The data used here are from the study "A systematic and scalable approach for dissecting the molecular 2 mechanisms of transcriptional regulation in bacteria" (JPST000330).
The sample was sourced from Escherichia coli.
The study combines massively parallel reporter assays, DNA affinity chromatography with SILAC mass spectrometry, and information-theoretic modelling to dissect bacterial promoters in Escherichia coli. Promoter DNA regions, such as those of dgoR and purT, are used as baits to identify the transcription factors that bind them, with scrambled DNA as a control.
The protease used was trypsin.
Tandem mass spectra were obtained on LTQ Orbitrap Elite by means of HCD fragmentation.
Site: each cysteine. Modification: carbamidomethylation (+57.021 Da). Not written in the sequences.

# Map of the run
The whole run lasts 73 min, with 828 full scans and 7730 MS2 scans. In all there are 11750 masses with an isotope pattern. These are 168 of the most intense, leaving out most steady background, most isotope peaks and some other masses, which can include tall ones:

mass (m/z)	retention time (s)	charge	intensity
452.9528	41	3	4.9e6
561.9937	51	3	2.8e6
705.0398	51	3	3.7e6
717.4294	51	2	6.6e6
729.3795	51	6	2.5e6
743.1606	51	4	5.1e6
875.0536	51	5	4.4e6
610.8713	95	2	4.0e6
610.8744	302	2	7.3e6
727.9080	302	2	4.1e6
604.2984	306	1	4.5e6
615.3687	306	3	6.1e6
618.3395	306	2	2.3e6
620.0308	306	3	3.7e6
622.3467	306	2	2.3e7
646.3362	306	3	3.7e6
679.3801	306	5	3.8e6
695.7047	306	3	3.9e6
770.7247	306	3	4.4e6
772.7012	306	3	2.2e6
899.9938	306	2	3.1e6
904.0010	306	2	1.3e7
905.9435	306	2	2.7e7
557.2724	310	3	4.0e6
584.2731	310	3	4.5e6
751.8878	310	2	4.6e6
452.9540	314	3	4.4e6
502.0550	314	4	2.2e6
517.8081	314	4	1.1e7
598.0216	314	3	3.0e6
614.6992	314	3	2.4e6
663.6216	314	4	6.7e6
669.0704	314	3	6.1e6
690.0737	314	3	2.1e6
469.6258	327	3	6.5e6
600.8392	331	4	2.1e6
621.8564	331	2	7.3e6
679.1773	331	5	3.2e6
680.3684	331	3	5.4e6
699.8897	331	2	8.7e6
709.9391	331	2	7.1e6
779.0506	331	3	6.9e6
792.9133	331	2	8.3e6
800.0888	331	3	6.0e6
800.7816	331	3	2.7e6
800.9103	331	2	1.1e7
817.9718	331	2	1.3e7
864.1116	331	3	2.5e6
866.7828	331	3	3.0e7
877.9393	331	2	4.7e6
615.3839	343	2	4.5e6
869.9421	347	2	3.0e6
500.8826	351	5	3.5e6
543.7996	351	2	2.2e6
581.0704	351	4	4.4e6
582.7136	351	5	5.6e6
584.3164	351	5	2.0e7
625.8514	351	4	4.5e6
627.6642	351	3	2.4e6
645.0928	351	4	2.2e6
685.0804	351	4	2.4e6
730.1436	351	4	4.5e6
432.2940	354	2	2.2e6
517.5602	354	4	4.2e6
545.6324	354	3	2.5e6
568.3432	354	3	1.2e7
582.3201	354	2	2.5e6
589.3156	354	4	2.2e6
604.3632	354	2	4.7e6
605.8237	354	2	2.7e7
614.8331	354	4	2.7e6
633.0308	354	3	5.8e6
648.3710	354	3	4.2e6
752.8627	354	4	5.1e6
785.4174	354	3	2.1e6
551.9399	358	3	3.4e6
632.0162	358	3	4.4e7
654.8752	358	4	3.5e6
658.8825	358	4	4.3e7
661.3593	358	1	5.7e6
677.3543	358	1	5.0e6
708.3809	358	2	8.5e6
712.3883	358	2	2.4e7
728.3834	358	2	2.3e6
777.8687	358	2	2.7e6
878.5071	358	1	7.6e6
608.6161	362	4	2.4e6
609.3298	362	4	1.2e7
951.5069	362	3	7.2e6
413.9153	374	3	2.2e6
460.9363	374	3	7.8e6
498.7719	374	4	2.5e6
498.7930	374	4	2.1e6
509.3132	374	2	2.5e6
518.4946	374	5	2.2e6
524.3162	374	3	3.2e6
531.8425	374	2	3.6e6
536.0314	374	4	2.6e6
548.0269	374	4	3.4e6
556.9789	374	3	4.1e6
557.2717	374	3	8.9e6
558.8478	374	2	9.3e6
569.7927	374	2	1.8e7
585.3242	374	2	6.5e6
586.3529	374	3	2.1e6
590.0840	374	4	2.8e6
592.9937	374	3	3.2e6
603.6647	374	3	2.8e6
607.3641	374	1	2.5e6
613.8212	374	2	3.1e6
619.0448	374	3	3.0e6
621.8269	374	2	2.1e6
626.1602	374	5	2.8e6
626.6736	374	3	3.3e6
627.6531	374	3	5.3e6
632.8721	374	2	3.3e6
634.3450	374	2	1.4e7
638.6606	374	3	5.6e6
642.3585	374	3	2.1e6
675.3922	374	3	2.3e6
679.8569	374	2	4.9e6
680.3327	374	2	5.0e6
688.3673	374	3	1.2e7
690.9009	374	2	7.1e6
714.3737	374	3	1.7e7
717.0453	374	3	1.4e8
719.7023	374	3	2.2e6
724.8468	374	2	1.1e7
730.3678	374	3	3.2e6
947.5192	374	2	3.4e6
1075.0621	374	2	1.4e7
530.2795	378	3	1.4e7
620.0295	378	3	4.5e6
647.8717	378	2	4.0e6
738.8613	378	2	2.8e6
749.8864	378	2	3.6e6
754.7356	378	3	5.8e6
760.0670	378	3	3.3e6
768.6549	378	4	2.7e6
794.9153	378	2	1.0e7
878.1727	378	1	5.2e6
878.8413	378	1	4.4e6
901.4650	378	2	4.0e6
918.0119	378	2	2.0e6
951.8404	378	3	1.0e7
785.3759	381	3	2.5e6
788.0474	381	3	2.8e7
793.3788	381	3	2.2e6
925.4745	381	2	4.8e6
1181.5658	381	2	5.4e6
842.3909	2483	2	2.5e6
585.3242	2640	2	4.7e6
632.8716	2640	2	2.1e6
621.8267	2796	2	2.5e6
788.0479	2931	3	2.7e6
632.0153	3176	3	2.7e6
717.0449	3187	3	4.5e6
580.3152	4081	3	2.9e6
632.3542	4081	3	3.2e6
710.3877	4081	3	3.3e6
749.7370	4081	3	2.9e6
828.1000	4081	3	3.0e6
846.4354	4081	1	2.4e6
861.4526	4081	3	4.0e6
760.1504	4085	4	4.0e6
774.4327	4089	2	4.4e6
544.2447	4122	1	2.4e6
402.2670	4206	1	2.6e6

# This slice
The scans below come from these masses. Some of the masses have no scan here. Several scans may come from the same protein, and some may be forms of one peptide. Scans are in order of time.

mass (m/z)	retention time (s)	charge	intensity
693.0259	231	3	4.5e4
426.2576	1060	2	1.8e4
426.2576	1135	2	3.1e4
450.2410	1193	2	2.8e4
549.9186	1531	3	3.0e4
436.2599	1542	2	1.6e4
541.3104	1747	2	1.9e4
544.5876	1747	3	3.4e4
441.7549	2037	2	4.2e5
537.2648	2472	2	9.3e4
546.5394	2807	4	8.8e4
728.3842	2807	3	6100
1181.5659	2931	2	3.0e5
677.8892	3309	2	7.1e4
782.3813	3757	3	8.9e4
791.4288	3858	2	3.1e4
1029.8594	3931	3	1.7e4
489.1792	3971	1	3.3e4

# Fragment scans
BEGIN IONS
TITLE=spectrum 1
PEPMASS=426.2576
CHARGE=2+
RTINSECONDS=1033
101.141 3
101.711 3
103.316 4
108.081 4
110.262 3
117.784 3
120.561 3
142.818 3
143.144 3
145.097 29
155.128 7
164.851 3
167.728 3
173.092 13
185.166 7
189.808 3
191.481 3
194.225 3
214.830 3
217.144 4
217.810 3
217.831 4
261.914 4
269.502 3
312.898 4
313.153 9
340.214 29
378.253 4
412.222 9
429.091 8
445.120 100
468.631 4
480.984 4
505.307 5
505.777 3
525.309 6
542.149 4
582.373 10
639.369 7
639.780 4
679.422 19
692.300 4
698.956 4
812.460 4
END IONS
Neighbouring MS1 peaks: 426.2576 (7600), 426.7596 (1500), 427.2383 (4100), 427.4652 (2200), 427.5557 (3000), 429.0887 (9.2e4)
Top candidate: unassigned

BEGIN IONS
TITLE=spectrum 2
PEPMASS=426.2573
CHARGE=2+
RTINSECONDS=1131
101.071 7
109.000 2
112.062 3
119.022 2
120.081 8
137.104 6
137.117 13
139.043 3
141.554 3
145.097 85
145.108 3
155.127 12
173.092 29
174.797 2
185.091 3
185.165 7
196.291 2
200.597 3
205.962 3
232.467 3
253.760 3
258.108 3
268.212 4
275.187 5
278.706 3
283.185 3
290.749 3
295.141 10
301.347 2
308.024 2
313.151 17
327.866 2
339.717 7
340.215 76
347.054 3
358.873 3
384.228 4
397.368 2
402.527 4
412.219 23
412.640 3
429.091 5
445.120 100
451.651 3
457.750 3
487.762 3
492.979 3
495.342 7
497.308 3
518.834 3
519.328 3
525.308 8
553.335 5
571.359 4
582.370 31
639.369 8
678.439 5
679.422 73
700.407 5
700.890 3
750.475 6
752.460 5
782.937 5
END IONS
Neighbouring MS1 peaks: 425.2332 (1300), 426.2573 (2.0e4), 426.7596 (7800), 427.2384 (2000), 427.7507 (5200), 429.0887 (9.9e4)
Top candidate: TAPSQVLK(+8)
Match probability: 0.99
Not ruled out: none in contention
From: Dihydroorotase (pyrC, Q8X8N8)
Peak identities: immonium Q = 101.071, y1-H2O = 137.117, a2 = 145.097, y1 = 155.127, b2 = 173.092, internal-PS = 185.091, y2 = 268.212, internal-PSQ-H2O = 295.141, internal-PSQ = 313.151, y6++ = 340.215, internal-PSQV = 412.219, y4 = 495.342, y5 = 582.370, y6 = 679.422

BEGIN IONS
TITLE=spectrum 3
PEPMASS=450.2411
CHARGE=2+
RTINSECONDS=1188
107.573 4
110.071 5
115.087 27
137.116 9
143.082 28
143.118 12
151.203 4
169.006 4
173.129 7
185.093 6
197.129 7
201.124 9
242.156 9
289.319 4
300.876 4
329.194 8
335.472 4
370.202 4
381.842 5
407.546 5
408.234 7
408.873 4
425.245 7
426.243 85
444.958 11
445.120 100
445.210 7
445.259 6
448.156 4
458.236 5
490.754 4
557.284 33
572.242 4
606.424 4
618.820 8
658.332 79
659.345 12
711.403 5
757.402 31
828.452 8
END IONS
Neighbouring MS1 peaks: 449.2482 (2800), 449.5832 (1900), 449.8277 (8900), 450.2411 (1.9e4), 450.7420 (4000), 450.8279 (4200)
Top candidate: AAVTMPSSK(+8)
Match probability: 0.99
Not ruled out: none in contention
From: Small ribosomal subunit protein uS8 (rpsH, P0A7W9)
Peak identities: a2 = 115.087, y1-H2O = 137.116, b2 = 143.082, internal-VT-CO = 173.129, internal-PS = 185.093, internal-VT = 201.124, y2 = 242.156, y3 = 329.194, y7-H2O++ = 370.202, y4-H2O = 408.234, y4 = 426.243, y5 = 557.284, b7 = 658.332, y7 = 757.402, y8 = 828.452

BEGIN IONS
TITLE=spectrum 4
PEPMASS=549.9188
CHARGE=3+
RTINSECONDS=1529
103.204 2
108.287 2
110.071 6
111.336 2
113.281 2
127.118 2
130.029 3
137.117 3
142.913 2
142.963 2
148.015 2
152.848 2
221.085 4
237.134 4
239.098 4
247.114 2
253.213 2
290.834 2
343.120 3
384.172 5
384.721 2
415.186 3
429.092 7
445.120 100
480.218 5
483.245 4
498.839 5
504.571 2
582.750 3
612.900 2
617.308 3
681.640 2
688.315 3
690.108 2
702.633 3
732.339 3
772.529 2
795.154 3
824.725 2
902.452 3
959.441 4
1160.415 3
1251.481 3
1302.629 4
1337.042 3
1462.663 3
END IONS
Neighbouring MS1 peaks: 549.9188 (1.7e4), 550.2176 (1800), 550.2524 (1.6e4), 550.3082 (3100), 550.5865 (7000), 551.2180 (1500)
Top candidate: HVM(ox)VSTGTSDADFEK(+8)
Match probability: 0.75
Not ruled out: none in contention
From: GMP reductase (guaC, Q8X984), if the peptide is right
Peak identities: immonium H = 110.071, y1-H2O = 137.117, b2 = 237.134, b3 = 384.172, y9-H2O++ = 480.218, b4 = 483.245, y5 = 617.308, y6 = 732.339, y9-H2O = 959.441

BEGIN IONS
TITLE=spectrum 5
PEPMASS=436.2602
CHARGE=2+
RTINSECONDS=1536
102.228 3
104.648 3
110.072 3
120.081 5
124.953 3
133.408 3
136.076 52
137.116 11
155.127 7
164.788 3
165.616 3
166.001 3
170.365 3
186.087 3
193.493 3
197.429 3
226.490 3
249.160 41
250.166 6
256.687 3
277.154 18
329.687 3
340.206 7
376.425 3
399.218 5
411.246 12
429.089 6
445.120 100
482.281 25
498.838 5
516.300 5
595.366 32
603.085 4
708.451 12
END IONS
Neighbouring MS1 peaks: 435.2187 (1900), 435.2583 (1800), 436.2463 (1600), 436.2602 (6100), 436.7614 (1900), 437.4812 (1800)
Top candidate: YLIAAGQK(+8)
Match probability: 0.99
Not ruled out: none in contention
From: 6-phosphogluconolactonase (pgl, Q8X926)
Peak identities: immonium Y = 136.076, y1-H2O = 137.116, y1 = 155.127, internal-GQ = 186.087, a2 = 249.160, b2 = 277.154, y3 = 340.206, y4 = 411.246, y5 = 482.281, y6 = 595.366, y7 = 708.451

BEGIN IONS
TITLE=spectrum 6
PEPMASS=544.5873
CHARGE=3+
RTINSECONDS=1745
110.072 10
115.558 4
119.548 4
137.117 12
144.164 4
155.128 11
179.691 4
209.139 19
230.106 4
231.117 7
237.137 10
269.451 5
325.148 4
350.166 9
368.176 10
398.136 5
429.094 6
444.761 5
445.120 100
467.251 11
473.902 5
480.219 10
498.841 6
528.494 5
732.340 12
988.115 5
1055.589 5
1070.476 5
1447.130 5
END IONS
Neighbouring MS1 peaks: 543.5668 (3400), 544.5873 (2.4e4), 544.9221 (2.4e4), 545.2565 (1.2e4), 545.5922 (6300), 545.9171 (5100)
Top candidate: HVMVSTGTSDADFEK(+8)
Match probability: 0.85
Not ruled out: none in contention
From: GMP reductase (guaC, Q8X984)
Peak identities: immonium H = 110.072, y1-H2O = 137.117, y1 = 155.128, a2 = 209.139, b2 = 237.137, b3-H2O = 350.166, b3 = 368.176, b4 = 467.251, y9-H2O++ = 480.219, y6 = 732.340

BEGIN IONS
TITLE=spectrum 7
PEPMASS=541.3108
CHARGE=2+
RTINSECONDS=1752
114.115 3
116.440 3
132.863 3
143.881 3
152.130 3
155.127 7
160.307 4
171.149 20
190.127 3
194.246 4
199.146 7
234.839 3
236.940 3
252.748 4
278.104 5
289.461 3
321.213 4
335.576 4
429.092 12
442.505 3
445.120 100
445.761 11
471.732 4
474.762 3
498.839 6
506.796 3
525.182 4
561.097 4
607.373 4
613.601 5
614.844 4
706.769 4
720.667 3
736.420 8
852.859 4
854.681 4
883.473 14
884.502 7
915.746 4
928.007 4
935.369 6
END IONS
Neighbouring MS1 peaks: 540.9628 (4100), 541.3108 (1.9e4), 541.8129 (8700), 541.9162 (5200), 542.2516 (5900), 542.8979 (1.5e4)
Top candidate: VVFEHITTK(+8)
Match probability: 0.98
Not ruled out: none in contention
From: Dihydroorotase (pyrC, Q8X8N8)
Peak identities: y1 = 155.127, a2 = 171.149, b2 = 199.146, y5 = 607.373, y6 = 736.420, y7 = 883.473

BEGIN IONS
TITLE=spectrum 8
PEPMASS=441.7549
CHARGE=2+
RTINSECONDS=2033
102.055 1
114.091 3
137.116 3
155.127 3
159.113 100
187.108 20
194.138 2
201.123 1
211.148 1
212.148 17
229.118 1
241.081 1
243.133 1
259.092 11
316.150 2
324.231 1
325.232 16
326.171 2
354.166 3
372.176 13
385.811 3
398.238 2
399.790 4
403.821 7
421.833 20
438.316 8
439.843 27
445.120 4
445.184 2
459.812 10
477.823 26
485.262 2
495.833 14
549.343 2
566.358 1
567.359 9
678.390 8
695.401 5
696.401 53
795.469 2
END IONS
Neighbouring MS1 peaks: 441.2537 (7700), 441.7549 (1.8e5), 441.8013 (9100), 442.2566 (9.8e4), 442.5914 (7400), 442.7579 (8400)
Top candidate: SVEEILGK(+8)
Match probability: 0.99
Not ruled out: none in contention
From: Small ribosomal subunit protein uS5 (rpsE, P0A7W3)
Peak identities: immonium E = 102.055, y1-H2O = 137.116, y1 = 155.127, a2 = 159.113, b2 = 187.108, y2-H2O = 194.138, internal-VE-CO = 201.123, y4-NH3++ = 211.148, y2 = 212.148, internal-VE = 229.118, internal-EE-H2O = 241.081, internal-EI = 243.133, internal-EE = 259.092, b3 = 316.150, y3 = 325.232, internal-EEI-H2O = 354.166, internal-EEI = 372.176, y7++ = 398.238, y4 = 438.316, internal-EEIL = 485.262, y5-H2O = 549.343, y5 = 567.359, y6-H2O = 678.390, y6 = 696.401, y7 = 795.469

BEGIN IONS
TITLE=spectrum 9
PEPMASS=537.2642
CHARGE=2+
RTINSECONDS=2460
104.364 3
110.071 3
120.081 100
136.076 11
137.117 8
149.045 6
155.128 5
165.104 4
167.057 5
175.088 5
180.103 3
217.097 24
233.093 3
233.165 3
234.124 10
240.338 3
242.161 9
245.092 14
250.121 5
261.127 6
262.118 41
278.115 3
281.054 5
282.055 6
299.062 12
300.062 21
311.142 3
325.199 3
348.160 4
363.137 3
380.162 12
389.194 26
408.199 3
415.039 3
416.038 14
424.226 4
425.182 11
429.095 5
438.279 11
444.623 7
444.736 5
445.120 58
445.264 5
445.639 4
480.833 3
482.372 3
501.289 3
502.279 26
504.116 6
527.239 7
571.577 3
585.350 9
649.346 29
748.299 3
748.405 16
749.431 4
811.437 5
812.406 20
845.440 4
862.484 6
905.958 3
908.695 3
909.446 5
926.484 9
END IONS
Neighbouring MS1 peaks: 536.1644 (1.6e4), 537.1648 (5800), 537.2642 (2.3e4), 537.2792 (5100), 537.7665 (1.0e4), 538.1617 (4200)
Top candidate: FNYFIM(ox)SK(+8)
Match probability: 0.99
Not ruled out: none in contention
From: Phosphoribosylaminoimidazole-succinocarboxamide synthase (purC, P0A7D9)
Peak identities: immonium F = 120.081, immonium Y = 136.076, y1-H2O = 137.117, y1 = 155.128, a2 = 234.124, y2 = 242.161, b2-NH3 = 245.092, internal-NY-CO = 250.121, internal-IM(ox) = 261.127, b2 = 262.118, internal-NY = 278.115, y3-CH4SO = 325.199, internal-IM(ox)S = 348.160, y3 = 389.194, internal-YFI = 424.226, b3 = 425.182, y4-CH4SO = 438.279, y4 = 502.279, y5-CH4SO = 585.350, y5 = 649.346, y6 = 812.406

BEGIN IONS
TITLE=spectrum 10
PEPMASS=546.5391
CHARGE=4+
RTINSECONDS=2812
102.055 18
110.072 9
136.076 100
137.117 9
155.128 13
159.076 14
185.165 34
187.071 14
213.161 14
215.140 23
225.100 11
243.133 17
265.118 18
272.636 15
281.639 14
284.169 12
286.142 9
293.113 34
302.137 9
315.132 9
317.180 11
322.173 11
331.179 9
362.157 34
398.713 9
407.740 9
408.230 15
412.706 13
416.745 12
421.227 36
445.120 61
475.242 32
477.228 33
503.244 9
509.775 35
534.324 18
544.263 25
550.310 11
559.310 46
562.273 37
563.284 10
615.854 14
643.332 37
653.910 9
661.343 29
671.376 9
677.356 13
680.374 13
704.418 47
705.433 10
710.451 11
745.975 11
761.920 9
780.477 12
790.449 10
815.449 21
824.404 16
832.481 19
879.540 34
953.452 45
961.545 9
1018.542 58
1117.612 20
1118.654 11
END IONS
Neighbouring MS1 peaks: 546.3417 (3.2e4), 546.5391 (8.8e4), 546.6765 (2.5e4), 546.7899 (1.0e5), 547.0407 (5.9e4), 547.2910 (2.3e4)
Top candidate: SHHISVYEIVGEQGLLHEK(+8)
Match probability: 0.99
Not ruled out: none in contention
From: 6-phosphogluconolactonase (pgl, Q8X926)
Peak identities: immonium E = 102.055, immonium H = 110.072, immonium Y = 136.076, y1-H2O = 137.117, y1 = 155.128, internal-GE-CO = 159.076, internal-IV-CO = 185.165, internal-GE = 187.071, internal-IV = 213.161, internal-EI-CO = 215.140, b2 = 225.100, internal-EI = 243.133, internal-YE-CO = 265.118, b5-H2O++ = 272.636, b5++ = 281.639, y2 = 284.169, internal-VGE = 286.142, internal-YE = 293.113, internal-GEQ = 315.132, b6-H2O++ = 322.173, b6++ = 331.179, b3 = 362.157, y7-H2O++ = 407.740, y7-NH3++ = 408.230, b7++ = 412.706, y7++ = 416.745, y3 = 421.227, b4 = 475.242, b8++ = 477.228, y9++ = 509.775, b5-H2O = 544.263, y10-H2O++ = 550.310, y10++ = 559.310, b5 = 562.273, y11++ = 615.854, b6-H2O = 643.332, b6 = 661.343, y12-H2O++ = 671.376, y12++ = 680.374, y6 = 704.418, y7-NH3 = 815.449, b7 = 824.404, y7 = 832.481, b8 = 953.452, y9 = 1018.542, y10 = 1117.612

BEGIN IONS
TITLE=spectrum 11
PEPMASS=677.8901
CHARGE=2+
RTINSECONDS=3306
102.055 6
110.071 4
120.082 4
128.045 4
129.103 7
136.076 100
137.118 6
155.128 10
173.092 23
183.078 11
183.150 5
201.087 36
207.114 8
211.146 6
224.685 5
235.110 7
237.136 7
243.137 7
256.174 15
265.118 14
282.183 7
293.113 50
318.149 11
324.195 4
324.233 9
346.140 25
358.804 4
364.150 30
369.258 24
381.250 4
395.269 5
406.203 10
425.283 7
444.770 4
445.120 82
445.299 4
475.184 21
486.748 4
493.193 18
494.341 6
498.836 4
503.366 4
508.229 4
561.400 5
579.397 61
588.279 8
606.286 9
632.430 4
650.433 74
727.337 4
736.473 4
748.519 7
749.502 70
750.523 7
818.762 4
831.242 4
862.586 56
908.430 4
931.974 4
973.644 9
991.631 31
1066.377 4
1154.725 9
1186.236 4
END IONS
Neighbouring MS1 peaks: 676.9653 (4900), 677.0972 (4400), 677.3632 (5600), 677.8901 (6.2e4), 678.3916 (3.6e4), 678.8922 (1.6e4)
Top candidate: EAYELVAPILTK(+8)
Match probability: 0.99
Not ruled out: none in contention
From: 6-phosphogluconate dehydrogenase, decarboxylating (gnd, P00350)
Peak identities: a1 = 102.055, immonium Y = 136.076, y1-H2O = 137.118, y1 = 155.128, a2 = 173.092, b2-H2O = 183.078, internal-PI-CO = 183.150, b2 = 201.087, internal-AY-CO = 207.114, internal-PI = 211.146, internal-AY = 235.110, y2 = 256.174, internal-YE-CO = 265.118, internal-API = 282.183, internal-YE = 293.113, b3-H2O = 346.140, b3 = 364.150, y3 = 369.258, internal-LVAP = 381.250, internal-APIL = 395.269, b4-H2O = 475.184, b4 = 493.193, y5 = 579.397, y6 = 650.433, y7 = 749.502, y8 = 862.586, y9 = 991.631

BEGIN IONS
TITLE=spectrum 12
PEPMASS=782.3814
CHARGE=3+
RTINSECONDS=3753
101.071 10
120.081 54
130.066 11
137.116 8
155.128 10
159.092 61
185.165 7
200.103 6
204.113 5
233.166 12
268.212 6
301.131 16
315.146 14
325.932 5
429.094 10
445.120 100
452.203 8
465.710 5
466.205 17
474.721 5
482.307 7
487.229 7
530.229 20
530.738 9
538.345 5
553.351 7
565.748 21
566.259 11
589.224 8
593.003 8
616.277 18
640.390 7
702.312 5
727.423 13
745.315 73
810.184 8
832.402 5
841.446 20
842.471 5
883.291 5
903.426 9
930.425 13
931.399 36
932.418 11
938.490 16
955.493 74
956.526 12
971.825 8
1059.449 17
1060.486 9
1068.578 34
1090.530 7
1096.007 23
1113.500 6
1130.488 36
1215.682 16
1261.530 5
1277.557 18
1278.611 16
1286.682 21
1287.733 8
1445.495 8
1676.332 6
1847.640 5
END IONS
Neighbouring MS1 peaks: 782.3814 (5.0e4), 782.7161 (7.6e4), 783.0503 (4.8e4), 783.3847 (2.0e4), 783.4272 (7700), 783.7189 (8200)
Top candidate: HYSVEEWQAFINNSSADVLK(+8)
Match probability: 0.99
Not ruled out: none in contention
From: GMP reductase (guaC, Q8X984)
Peak identities: immonium Q = 101.071, immonium F = 120.081, y1-H2O = 137.116, y1 = 155.128, immonium W = 159.092, internal-QA = 200.103, y2 = 268.212, b2 = 301.131, internal-WQ = 315.146, b7++ = 466.205, y4 = 482.307, b4 = 487.229, b8++ = 530.229, y5 = 553.351, b9++ = 565.748, b5 = 616.277, b6 = 745.315, y8 = 841.446, b7 = 931.399, b16++ = 932.418, y9 = 955.493, b8 = 1059.449, y10 = 1068.578, b19++ = 1096.007, b9 = 1130.488, b10 = 1277.557, y12 = 1286.682

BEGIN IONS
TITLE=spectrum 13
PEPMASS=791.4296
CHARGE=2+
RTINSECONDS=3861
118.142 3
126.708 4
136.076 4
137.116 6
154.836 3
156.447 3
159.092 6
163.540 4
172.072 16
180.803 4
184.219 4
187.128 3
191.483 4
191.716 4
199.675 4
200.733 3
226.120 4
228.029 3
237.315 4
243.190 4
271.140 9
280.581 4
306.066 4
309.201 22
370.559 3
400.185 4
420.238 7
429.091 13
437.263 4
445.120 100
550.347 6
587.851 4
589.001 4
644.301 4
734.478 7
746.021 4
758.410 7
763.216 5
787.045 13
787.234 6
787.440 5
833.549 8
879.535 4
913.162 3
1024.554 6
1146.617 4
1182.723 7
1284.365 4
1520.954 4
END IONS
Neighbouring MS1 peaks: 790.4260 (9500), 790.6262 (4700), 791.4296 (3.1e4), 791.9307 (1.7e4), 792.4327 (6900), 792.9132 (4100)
Top candidate: GNVEYWVALIQPGK(+8)
Match probability: 0.99
Not ruled out: none in contention
From: Large ribosomal subunit protein uL16 (rplP, P0ADY9)
Peak identities: immonium Y = 136.076, y1-H2O = 137.116, immonium W = 159.092, b2 = 172.072, b3 = 271.140, y3 = 309.201, b4 = 400.185, y4-NH3 = 420.238, y4 = 437.263, y5 = 550.347, y7 = 734.478, y8 = 833.549

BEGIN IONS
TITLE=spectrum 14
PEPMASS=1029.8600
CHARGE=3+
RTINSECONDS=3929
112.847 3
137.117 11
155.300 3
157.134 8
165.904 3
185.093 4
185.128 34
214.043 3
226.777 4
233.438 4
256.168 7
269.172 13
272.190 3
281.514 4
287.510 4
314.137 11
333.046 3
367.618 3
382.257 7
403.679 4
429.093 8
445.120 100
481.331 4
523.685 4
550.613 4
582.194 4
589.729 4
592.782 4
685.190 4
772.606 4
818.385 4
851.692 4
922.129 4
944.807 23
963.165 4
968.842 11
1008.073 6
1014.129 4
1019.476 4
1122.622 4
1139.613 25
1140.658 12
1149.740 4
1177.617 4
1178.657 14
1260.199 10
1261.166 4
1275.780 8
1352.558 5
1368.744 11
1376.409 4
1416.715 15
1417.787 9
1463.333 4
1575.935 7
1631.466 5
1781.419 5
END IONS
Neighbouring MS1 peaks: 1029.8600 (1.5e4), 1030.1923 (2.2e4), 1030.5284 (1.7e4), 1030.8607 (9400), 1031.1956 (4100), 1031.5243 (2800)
Top candidate: LAAPSEYNQVEYFSNVK(+8)PDLFADVINK(+8)
Match probability: 0.60
Not ruled out: none in contention
From: Cytochrome bo(3) ubiquinol oxidase subunit 2 (cyoA, P0ABJ1), if the peptide is right
Peak identities: y1-H2O = 137.117, a2 = 157.134, b2 = 185.128, b3 = 256.168, y2 = 269.172, internal-PSE = 314.137, y3 = 382.257, y4 = 481.331, y10-NH3 = 1122.622, y10 = 1139.613, y24++ = 1416.715

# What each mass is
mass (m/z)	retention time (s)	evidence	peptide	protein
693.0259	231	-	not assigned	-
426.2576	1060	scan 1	not assigned	-
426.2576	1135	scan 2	TAPSQVLK(+8)	pyrC
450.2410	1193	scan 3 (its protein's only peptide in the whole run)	AAVTMPSSK(+8)	rpsH (rests on one peptide)
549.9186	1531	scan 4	HVM(ox)VSTGTSDADFEK(+8) (uncertain)	guaC, if the peptide is right
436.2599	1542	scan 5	YLIAAGQK(+8)	pgl
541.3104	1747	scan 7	VVFEHITTK(+8)	pyrC
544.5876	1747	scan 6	HVMVSTGTSDADFEK(+8)	guaC
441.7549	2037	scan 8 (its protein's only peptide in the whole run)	SVEEILGK(+8)	rpsE (rests on one peptide)
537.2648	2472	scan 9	FNYFIM(ox)SK(+8)	purC
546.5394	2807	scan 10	SHHISVYEIVGEQGLLHEK(+8)	pgl
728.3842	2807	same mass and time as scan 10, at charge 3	SHHISVYEIVGEQGLLHEK(+8)	pgl
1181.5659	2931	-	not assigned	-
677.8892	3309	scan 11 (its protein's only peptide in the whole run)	EAYELVAPILTK(+8)	gnd (rests on one peptide)
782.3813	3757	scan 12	HYSVEEWQAFINNSSADVLK(+8)	guaC
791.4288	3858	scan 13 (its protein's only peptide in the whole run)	GNVEYWVALIQPGK(+8)	rplP (rests on one peptide)
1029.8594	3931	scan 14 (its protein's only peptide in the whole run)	LAAPSEYNQVEYFSNVK(+8)PDLFADVINK(+8) (uncertain)	cyoA, if the peptide is right (rests on one peptide)
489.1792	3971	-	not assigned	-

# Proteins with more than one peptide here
- Scans 2 and 7: 2 peptides of Dihydroorotase (pyrC, Q8X8N8). These scans cover residues 2-9 and 174-182 of its 348 residues.
- Scans 5 and 10: 2 peptides of 6-phosphogluconolactonase (pgl, Q8X926). These scans cover residues 288-314 of its 331 residues.
- Scans 6 and 12: 2 peptides of GMP reductase (guaC, Q8X984). These scans cover residues 78-112 of its 347 residues. Scan 4 may belong here too.